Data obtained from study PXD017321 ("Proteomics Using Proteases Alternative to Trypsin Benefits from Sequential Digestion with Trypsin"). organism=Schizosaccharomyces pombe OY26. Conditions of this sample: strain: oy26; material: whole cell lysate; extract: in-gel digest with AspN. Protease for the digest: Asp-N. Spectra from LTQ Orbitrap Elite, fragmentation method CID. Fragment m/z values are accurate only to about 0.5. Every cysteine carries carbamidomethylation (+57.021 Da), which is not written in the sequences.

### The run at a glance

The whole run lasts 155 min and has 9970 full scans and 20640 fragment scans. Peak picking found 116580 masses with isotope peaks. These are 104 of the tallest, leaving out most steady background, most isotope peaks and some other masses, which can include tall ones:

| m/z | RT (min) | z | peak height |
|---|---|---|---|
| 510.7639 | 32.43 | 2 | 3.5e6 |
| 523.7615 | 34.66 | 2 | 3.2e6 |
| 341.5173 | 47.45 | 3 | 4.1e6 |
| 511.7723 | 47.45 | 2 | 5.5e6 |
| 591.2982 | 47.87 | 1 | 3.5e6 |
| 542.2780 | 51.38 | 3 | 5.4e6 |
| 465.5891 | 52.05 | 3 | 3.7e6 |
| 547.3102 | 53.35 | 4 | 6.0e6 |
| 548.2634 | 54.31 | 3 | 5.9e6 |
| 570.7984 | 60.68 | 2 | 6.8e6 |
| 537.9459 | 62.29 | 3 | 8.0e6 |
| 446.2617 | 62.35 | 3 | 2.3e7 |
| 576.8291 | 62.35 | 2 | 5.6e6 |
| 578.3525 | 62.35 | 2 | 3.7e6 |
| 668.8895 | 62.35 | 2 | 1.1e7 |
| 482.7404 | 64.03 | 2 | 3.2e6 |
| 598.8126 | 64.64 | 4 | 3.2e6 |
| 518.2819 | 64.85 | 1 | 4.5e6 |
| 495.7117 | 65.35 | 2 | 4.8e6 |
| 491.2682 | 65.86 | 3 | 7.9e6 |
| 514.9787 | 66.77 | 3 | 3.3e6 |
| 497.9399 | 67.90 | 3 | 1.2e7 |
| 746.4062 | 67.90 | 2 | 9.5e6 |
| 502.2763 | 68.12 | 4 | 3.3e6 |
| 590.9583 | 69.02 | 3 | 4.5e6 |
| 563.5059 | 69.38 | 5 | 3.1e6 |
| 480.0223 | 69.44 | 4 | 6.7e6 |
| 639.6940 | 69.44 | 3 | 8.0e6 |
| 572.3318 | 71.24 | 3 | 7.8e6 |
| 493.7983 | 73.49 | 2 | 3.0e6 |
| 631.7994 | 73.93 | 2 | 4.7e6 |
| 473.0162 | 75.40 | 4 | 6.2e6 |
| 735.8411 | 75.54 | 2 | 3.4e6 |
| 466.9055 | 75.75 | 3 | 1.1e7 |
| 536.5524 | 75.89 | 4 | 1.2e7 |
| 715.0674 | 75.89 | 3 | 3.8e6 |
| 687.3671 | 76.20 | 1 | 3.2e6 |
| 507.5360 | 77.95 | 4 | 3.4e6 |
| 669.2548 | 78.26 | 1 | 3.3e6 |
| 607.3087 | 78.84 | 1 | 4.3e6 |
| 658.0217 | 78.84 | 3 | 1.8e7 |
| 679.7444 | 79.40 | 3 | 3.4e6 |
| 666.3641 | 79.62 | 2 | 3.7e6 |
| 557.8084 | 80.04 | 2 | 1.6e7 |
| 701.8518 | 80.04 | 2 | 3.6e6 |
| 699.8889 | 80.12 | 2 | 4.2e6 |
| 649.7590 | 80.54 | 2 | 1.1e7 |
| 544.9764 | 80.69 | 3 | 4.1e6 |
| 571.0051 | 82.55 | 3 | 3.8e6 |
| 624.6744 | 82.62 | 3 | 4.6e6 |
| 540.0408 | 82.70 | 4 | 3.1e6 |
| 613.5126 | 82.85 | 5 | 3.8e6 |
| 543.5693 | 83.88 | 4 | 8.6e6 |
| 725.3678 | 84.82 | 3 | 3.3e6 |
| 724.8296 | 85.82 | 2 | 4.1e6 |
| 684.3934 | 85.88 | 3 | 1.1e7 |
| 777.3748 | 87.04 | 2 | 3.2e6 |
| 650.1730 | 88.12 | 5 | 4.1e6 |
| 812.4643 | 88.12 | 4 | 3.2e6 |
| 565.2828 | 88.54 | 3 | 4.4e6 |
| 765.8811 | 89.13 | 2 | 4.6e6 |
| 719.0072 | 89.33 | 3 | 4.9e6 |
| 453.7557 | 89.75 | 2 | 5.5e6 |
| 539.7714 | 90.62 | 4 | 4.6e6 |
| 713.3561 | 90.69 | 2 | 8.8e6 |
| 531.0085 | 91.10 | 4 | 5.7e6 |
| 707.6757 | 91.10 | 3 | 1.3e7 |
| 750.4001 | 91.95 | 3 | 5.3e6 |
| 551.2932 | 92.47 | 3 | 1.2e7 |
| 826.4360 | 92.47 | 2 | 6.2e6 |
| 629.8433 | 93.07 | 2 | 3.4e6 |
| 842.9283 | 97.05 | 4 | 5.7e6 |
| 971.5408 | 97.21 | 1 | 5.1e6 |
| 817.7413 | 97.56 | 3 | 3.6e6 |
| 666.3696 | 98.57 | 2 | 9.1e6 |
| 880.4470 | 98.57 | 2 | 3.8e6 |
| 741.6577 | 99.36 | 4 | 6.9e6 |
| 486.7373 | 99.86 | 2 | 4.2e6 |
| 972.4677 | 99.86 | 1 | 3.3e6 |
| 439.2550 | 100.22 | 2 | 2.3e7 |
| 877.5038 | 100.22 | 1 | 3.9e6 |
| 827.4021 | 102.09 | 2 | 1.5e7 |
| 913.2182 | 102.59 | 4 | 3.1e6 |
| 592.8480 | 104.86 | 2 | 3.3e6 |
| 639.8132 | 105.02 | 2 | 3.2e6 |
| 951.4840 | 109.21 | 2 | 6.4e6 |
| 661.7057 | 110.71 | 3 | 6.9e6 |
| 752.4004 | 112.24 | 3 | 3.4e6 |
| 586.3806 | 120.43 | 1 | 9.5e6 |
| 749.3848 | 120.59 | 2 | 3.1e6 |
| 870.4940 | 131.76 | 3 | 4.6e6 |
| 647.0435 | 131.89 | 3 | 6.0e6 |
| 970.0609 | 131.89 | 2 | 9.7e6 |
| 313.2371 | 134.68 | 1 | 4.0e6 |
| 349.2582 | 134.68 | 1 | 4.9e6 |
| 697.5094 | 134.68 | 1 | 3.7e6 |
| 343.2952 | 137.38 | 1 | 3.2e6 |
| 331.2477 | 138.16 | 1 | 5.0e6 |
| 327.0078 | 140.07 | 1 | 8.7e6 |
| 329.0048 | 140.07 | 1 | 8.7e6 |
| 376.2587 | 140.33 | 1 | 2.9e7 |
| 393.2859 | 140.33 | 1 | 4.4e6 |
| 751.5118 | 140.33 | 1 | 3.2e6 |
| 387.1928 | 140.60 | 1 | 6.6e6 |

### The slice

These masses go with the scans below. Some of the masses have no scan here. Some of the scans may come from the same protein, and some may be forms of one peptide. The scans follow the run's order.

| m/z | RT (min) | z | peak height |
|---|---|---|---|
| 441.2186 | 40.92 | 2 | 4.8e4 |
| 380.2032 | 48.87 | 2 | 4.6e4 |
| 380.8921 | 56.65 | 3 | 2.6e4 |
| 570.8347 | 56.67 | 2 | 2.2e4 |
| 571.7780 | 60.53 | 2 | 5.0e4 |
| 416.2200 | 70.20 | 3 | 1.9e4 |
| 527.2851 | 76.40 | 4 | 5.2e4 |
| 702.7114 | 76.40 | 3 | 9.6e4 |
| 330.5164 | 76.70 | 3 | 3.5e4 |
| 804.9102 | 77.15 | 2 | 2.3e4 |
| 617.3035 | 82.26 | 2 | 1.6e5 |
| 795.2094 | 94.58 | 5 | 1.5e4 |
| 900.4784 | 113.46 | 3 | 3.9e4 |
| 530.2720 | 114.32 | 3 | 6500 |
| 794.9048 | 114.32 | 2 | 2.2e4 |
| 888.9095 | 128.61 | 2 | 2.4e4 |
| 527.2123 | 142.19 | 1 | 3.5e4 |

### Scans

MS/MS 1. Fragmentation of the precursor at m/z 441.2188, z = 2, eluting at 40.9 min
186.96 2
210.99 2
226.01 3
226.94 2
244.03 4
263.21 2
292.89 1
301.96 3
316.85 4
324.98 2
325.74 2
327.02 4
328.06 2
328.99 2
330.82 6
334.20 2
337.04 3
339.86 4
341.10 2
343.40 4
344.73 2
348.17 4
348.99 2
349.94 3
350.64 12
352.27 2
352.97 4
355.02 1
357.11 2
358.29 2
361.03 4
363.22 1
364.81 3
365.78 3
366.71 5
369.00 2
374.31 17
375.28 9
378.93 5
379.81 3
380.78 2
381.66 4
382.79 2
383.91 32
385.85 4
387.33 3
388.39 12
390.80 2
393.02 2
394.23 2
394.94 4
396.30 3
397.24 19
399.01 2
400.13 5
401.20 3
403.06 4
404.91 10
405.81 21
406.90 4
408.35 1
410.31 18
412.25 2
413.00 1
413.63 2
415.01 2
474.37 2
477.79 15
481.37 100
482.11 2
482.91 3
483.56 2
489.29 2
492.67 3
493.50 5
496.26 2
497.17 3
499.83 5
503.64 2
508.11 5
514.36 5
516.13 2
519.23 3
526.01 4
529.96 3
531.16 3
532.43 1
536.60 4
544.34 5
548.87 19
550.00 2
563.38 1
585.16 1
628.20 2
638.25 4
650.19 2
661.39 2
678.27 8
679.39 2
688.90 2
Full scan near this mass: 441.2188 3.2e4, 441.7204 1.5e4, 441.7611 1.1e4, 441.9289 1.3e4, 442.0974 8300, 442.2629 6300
Sequence: DKRMFNA - highly likely, 95%
Fragment assignments:
* 383.91 = y6++
* 244.03 = b2
* 400.13 = b3
* 678.27 = b5
* 679.39 = b5 isotope

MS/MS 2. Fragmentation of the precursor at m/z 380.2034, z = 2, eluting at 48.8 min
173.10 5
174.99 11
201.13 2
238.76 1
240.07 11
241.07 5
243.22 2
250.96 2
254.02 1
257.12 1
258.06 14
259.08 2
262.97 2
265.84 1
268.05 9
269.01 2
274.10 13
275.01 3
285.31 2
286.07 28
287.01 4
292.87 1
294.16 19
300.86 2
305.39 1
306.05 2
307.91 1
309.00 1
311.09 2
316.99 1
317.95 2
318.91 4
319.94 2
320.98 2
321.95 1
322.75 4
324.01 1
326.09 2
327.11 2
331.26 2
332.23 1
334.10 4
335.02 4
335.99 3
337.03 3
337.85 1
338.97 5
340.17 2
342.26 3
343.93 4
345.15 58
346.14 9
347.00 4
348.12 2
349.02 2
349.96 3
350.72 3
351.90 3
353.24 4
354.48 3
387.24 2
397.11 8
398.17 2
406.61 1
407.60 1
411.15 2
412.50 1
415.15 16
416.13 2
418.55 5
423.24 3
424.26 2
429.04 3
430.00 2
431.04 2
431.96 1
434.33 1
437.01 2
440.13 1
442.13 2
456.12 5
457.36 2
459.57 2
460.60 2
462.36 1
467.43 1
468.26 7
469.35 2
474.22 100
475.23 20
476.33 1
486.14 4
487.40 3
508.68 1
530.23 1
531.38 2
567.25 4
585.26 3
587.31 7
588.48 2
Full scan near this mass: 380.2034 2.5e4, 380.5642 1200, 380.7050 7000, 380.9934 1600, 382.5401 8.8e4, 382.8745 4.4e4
Sequence: DGLEAVR - almost certain, 99%
Fragment assignments:
* 174.99 = y1
* 274.10 = y2
* 345.15 = y3
* 474.22 = y4
* 587.31 = y5
* 294.16 = y5++
* 286.07 = b3
* 415.15 = b4
* 486.14 = b5
* 585.26 = b6
* 327.11 = y3-H2O
* 268.05 = b3-H2O
* 397.11 = b4-H2O
* 567.25 = b6-H2O
* 258.06 = a3
* 398.17 = b4-H2O isotope
* 416.13 = b4 isotope
* 475.23 = y4 isotope
* 588.48 = y5 isotope

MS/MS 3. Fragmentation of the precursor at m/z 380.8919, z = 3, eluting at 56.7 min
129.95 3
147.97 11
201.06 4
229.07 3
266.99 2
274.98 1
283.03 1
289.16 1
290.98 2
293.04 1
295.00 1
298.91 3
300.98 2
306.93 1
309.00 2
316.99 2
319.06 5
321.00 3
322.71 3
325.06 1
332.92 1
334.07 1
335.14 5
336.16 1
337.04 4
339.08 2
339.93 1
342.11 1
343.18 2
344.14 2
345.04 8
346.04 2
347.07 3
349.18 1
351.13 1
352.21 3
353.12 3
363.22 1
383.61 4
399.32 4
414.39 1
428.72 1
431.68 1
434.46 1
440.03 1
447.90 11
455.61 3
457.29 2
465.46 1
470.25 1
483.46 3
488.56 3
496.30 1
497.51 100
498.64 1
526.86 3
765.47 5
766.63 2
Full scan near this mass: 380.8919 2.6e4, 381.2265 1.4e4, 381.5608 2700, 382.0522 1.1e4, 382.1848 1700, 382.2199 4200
Sequence: DIKAKGALPVE - almost certain, 99%
Fragment assignments:
* 147.97 = y1
* 399.32 = b8++
* 497.51 = b10++
* 129.95 = y1-H2O
* 201.06 = a2
* 447.90 = b9++ or y9-H2O++

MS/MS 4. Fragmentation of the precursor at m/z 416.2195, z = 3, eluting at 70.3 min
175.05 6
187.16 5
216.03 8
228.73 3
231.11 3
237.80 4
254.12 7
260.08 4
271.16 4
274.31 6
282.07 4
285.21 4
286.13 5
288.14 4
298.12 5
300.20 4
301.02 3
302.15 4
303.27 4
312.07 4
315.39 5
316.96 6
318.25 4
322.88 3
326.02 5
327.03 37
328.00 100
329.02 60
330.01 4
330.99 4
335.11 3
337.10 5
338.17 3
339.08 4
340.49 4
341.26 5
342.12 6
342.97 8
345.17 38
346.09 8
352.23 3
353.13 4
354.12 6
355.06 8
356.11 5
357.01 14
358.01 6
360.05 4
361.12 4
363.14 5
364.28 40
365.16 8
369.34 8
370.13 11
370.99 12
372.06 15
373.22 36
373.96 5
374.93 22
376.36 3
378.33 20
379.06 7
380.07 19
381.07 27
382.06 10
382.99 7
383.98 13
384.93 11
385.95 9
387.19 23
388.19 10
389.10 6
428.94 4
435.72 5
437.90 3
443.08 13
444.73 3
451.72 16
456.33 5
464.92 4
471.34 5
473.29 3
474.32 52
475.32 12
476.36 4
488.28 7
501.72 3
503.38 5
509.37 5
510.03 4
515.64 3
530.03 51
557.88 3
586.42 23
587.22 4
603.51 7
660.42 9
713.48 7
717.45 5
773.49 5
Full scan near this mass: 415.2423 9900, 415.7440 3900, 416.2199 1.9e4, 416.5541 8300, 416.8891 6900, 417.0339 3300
Relative to scan 2, the neutral mass is about 487.24 Da heavier. The peaks in common include scan 2's y1, y3 and y4.
Sequence: DKMLDGLEAVR - almost certain, 99%
Fragment assignments:
* 175.05 = y1
* 345.17 = y3
* 474.32 = y4
* 380.07 = y7++
* 374.93 = b3
* 488.28 = b4
* 660.42 = b6
* 387.19 = b7++
* 451.72 = b8++
* 327.03 = y3-H2O
* 378.33 = b7-H2O++ or y10+++
* 475.32 = y4 isotope

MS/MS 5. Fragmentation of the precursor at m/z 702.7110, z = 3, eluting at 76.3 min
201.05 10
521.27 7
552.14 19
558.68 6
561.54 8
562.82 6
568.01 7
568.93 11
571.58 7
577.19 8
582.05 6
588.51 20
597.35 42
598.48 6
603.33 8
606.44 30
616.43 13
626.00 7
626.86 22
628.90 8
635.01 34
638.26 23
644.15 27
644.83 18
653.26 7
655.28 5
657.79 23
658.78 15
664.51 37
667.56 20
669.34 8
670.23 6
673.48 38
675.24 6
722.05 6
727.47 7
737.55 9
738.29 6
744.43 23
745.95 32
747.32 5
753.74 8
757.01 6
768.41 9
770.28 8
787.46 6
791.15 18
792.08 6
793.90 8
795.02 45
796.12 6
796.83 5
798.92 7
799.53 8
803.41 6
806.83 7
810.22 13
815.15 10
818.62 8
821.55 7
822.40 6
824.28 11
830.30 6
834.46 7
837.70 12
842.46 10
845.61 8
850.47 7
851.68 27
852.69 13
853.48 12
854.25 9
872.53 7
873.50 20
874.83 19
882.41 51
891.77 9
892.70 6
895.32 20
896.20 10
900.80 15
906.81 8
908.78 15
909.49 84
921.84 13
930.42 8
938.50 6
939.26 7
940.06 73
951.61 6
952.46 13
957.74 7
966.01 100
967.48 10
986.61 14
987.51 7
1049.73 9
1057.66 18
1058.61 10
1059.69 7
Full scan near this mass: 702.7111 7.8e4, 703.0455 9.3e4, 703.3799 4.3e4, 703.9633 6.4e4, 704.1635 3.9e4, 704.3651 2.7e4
Sequence: DIDGSKAYAKALEQRGIISA - almost certain, 99%
Fragment assignments:
* 744.43 = y7
* 873.50 = y8
* 986.61 = y9
* 1057.66 = y10
* 628.90 = y12++
* 810.22 = y15++
* 882.41 = y17++
* 626.86 = y18+++
* 664.51 = y19+++
* 850.47 = b8
* 824.28 = b15++
* 966.01 = b18++
* 669.34 = b7-H2O
* 815.15 = b15-H2O++
* 201.05 = a2 or b4++
* 616.43 = y6 or b6
* 745.95 = y14++ or b14++
* 987.51 = y9 isotope
* 1058.61 = y10 isotope

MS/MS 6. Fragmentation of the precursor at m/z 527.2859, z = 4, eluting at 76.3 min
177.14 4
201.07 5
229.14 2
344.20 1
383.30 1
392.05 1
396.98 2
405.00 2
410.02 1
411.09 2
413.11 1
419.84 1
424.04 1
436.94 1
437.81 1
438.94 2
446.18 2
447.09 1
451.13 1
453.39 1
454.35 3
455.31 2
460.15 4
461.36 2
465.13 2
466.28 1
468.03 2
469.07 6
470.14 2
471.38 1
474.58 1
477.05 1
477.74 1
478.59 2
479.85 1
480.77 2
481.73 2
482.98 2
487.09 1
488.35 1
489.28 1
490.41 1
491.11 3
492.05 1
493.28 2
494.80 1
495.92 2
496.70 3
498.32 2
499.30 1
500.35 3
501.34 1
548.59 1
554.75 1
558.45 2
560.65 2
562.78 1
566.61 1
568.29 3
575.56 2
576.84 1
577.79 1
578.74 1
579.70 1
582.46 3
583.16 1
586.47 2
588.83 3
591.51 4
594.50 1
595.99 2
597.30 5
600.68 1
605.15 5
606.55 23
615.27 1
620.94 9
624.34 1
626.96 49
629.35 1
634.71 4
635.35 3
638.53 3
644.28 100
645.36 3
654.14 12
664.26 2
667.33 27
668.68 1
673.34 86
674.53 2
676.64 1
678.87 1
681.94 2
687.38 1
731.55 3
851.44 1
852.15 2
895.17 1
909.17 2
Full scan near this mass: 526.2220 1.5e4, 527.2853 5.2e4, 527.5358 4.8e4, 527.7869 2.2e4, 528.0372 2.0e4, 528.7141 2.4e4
Sequence: DIDGSKAYAKALEQRGIISA - almost certain, 99%
Fragment assignments:
* 177.14 = y2
* 626.96 = y18+++
* 229.14 = b2
* 681.94 = b13++
* 909.17 = b17++
* 606.55 = b17+++
* 644.28 = b18+++
* 667.33 = b19-H2O+++ or b19-NH3+++

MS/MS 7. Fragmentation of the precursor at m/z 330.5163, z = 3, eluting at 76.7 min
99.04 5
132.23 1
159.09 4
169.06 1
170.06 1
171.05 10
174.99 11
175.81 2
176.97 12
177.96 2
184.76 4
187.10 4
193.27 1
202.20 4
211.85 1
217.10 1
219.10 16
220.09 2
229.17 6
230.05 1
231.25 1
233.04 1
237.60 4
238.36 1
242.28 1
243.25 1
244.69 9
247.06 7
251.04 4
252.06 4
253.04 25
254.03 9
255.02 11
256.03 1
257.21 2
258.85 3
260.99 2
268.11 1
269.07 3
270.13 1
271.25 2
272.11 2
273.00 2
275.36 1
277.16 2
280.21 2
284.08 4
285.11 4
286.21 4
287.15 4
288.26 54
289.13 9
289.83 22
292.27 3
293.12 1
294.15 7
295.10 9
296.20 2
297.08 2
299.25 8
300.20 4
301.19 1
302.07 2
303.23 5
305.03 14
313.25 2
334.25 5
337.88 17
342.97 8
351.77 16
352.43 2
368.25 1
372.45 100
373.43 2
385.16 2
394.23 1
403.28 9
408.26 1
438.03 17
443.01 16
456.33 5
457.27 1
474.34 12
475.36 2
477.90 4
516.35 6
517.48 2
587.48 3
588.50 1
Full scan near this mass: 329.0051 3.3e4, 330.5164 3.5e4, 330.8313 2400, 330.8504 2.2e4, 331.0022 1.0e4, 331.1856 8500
Sequence: DMRLWLR - almost certain, 99%
Fragment assignments:
* 174.99 = y1
* 288.26 = y2
* 474.34 = y3
* 587.48 = y4
* 372.45 = y5++
* 438.03 = y6++
* 247.06 = b2
* 403.28 = b3
* 516.35 = b4
* 351.77 = b5++
* 219.10 = a2
* 159.09 = W immonium
* 475.36 = y3 isotope
* 517.48 = b4 isotope
* 588.50 = y4 isotope

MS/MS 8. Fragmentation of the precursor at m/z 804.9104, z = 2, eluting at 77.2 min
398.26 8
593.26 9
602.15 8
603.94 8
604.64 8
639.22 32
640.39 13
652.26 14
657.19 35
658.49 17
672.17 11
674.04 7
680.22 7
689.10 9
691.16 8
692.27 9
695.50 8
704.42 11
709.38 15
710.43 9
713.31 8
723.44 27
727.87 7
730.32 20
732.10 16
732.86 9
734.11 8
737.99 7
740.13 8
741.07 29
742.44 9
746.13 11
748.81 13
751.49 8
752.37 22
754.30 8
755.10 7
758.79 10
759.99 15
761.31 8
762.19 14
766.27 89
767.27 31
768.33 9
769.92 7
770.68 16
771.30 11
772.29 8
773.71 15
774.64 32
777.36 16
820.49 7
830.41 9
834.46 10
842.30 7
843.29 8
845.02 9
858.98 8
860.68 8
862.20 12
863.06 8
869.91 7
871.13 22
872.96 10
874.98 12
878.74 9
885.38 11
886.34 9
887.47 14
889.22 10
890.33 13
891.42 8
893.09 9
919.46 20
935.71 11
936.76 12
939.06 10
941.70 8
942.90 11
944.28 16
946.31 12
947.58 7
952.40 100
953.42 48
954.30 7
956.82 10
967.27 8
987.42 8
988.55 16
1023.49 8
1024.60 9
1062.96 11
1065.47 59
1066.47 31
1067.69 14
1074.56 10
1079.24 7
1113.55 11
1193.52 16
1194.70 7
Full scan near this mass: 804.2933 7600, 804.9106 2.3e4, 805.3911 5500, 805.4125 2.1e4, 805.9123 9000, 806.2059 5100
Sequence: [Acetyl]-ASSQKLWGGRFTGAT - almost certain, 99%
Fragment assignments:
* 652.26 = y6
* 709.38 = y7
* 766.27 = y8
* 952.40 = y9
* 1065.47 = y10
* 1193.52 = y11
* 657.19 = b6
* 843.29 = b7
* 1113.55 = b10
* 692.27 = y7-NH3
* 639.22 = b6-H2O
* 640.39 = b6-H2O isotope
* 767.27 = y8 isotope
* 953.42 = y9 isotope
* 1066.47 = y10 isotope
* 1194.70 = y11 isotope

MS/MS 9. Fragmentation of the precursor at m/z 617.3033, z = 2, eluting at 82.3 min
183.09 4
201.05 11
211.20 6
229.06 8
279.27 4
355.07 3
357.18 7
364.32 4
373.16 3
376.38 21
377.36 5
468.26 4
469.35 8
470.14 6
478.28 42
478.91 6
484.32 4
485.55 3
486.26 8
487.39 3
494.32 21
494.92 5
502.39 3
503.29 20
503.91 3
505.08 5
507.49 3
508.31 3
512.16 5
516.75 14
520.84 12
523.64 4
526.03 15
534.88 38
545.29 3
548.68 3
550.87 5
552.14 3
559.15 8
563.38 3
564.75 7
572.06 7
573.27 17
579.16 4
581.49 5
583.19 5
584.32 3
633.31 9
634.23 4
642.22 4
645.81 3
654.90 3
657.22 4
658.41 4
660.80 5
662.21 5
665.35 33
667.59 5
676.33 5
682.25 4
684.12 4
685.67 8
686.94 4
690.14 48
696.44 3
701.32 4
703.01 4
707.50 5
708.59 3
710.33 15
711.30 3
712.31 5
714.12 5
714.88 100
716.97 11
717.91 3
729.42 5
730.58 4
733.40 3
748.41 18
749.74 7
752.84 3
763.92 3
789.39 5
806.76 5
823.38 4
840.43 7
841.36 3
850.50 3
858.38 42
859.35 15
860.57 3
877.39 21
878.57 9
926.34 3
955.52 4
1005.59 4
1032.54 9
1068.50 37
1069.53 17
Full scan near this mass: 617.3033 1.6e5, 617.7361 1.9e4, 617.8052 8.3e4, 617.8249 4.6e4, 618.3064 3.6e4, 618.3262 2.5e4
Sequence: DLQEDKEPLF - almost certain, 99%
Fragment assignments:
* 279.27 = y2
* 376.38 = y3
* 633.31 = y5
* 748.41 = y6
* 877.39 = y7
* 1005.59 = y8
* 503.29 = y8++
* 229.06 = b2
* 357.18 = b3
* 486.26 = b4
* 729.42 = b6
* 858.38 = b7
* 955.52 = b8
* 478.28 = b8++
* 1068.50 = b9
* 534.88 = b9++
* 494.32 = y8-H2O++
* 211.20 = b2-H2O
* 468.26 = b4-H2O
* 583.19 = b5-H2O
* 712.31 = b6-NH3
* 840.43 = b7-H2O
* 201.05 = a2
* 573.27 = a5
* 377.36 = y3 isotope
* 487.39 = b4 isotope
* 634.23 = y5 isotope
* 859.35 = b7 isotope
* 878.57 = y7 isotope
* 1069.53 = b9 isotope

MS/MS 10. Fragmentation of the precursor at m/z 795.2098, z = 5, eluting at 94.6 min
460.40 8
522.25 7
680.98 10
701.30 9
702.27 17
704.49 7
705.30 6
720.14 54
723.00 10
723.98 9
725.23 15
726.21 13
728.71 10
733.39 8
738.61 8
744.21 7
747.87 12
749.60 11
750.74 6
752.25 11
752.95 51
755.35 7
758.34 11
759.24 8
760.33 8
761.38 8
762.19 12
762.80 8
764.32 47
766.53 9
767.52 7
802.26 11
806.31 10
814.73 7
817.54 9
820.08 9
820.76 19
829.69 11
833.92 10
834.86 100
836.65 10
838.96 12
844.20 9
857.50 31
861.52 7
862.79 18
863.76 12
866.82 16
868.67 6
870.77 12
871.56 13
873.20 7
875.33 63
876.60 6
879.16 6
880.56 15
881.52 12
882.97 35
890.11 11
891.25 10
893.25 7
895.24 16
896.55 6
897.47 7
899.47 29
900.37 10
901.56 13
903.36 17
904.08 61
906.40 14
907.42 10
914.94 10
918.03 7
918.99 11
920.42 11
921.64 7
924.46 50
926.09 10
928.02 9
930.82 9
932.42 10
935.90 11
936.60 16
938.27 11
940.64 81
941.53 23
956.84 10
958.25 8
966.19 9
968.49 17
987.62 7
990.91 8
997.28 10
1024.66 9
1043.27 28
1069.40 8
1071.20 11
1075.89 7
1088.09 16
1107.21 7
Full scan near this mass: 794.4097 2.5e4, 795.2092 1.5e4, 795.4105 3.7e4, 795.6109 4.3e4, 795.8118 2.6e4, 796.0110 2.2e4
Sequence: DVFNYESSVEKRCAIGGTAKSCVLEQIQTIKKALE - more likely than not, 80%
Fragment assignments:
* 460.40 = y4
* 701.30 = y6
* 1043.27 = b19++
* 1107.21 = b20++
* 924.46 = b8-H2O

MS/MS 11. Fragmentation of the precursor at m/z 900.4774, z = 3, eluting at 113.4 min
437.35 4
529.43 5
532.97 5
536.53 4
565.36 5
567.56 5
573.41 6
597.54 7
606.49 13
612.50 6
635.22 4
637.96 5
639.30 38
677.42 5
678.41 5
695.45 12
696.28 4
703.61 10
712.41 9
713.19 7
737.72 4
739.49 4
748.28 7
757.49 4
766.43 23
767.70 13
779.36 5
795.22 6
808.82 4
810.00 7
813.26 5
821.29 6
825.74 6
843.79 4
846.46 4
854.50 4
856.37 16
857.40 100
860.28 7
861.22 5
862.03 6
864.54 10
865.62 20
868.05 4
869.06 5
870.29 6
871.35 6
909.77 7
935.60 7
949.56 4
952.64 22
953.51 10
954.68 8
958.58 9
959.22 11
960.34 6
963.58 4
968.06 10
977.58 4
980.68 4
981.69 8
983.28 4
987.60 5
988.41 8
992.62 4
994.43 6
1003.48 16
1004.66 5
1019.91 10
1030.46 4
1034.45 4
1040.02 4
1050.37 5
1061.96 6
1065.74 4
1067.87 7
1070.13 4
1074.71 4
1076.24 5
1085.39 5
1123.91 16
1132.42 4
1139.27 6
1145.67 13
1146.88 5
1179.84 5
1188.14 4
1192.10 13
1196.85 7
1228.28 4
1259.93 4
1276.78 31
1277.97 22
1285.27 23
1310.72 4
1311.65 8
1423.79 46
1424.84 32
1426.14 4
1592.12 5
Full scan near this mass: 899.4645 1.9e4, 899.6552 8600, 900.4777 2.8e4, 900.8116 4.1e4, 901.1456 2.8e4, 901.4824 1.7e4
Sequence: DAMENTLLVSHVLPNISVAQIHNAL - almost certain, 99%
Fragment assignments:
* 695.45 = y6
* 766.43 = y7
* 865.62 = y8
* 952.64 = y9
* 1065.74 = y10
* 1179.84 = y11
* 1276.78 = y12
* 639.30 = y12++
* 857.40 = y16++
* 1019.91 = y19++
* 1070.13 = y20++
* 987.60 = b9
* 1074.71 = b10
* 606.49 = b11++
* 1310.72 = b12
* 1423.79 = b13
* 712.41 = b13++
* 1003.48 = b19++
* 1123.91 = b21++
* 677.42 = y6-H2O
* 935.60 = y9-NH3
* 703.61 = b13-H2O++
* 958.58 = b18-H2O++
* 1192.10 = b22++ or y22++
* 696.28 = y6 isotope
* 953.51 = y9 isotope
* 1277.97 = y12 isotope
* 1424.84 = b13 isotope

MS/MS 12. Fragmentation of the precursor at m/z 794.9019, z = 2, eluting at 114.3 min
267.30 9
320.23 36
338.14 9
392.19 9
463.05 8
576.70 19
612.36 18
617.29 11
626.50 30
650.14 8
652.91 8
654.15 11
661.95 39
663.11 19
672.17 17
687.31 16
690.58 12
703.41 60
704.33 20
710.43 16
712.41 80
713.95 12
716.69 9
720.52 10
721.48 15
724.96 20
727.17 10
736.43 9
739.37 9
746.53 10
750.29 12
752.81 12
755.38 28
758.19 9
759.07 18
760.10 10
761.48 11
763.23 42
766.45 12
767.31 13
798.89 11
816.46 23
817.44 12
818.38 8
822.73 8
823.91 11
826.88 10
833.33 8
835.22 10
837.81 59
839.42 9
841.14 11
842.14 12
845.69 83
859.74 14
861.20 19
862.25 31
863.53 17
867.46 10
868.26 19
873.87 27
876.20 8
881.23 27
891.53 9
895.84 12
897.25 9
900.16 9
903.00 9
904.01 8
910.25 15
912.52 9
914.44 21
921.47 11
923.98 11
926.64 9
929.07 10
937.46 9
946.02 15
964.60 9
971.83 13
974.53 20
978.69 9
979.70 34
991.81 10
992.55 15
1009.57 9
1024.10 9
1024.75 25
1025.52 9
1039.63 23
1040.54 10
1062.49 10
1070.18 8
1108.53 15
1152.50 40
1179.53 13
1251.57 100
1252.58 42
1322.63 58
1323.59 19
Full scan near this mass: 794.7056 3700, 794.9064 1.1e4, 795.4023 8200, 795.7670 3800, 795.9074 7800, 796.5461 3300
Sequence: DLYAEYLRQVATF - almost certain, 99%
Fragment assignments:
* 338.14 = y3
* 721.48 = y6
* 392.19 = b3
* 463.05 = b4
* 755.38 = b6
* 1152.50 = b9
* 1251.57 = b10
* 1322.63 = b11
* 661.95 = b11++
* 712.41 = b12++
* 816.46 = y7-H2O
* 1108.53 = y9-H2O
* 1252.58 = b10 isotope
* 1323.59 = b11 isotope

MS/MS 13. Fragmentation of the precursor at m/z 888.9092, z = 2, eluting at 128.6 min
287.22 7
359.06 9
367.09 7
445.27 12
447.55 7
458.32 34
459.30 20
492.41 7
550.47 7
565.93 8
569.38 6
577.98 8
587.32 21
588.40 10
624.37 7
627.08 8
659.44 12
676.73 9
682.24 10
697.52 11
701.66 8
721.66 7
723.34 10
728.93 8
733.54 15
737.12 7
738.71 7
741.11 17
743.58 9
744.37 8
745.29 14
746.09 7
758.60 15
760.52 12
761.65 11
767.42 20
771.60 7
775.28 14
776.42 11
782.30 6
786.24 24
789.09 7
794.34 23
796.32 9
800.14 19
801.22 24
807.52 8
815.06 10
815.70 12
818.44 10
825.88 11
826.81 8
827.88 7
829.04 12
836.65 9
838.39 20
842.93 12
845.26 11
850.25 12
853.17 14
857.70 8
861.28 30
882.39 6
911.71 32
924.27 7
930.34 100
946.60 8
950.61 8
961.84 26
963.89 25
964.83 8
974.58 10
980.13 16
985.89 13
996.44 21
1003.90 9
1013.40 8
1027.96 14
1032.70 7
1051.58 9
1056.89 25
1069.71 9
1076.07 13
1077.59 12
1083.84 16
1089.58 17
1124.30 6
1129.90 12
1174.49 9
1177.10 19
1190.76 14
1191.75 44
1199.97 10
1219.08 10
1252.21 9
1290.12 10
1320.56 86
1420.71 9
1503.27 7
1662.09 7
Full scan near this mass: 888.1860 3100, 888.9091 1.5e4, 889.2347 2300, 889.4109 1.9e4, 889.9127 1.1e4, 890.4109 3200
Sequence: DLENNFACLLEPENV - more likely than not, 75%
Fragment assignments:
* 458.32 = y4
* 587.32 = y5
* 1191.75 = y10
* 1662.09 = y14
* 733.54 = b6
* 1077.59 = b9
* 1190.76 = b10
* 946.60 = b8-H2O
* 588.40 = y5 isotope

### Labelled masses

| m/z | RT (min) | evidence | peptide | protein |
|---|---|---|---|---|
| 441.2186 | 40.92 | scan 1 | DKRMFNA | argx |
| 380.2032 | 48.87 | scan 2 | DGLEAVR | argx |
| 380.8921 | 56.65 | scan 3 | DIKAKGALPVE | pir2 |
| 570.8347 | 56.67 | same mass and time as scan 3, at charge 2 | DIKAKGALPVE | pir2 |
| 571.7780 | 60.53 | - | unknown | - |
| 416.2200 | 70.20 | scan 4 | DKMLDGLEAVR | argx |
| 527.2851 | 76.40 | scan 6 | DIDGSKAYAKALEQRGIISA | argx |
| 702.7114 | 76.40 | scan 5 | DIDGSKAYAKALEQRGIISA | argx |
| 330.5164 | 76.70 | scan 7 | DMRLWLR | argx |
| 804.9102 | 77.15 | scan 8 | [Acetyl]-ASSQKLWGGRFTGAT | argx |
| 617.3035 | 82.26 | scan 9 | DLQEDKEPLF | argx (or a close relative) |
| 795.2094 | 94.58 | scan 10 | DVFNYESSVEKRCAIGGTAKSCVLEQIQTIKKALE (uncertain) | argx, if the peptide is right |
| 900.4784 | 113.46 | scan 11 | DAMENTLLVSHVLPNISVAQIHNAL | pir2 |
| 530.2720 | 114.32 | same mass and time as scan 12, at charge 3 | DLYAEYLRQVATF | pir2 |
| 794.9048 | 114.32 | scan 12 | DLYAEYLRQVATF | pir2 |
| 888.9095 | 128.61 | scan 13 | DLENNFACLLEPENV (uncertain) | pir2, if the peptide is right |
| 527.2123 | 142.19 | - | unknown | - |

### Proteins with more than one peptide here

- Scans 1, 2, 4, 5, 6, 7, 8 and 9: 7 peptides of Probable argininosuccinate lyase (argx, P50514). These scans cover residues 2-16, 30-56, 60-70, 120-126 and 324-333 of its 460 residues. 1 of the peptides could also come from a close relative. Scan 10 may belong here too.
- Scans 3, 11 and 12: 3 peptides of NURS complex subunit pir2 (pir2, O94326). These scans cover residues 218-242, 375-387 and 445-455 of its 609 residues. Scan 13 may belong here too.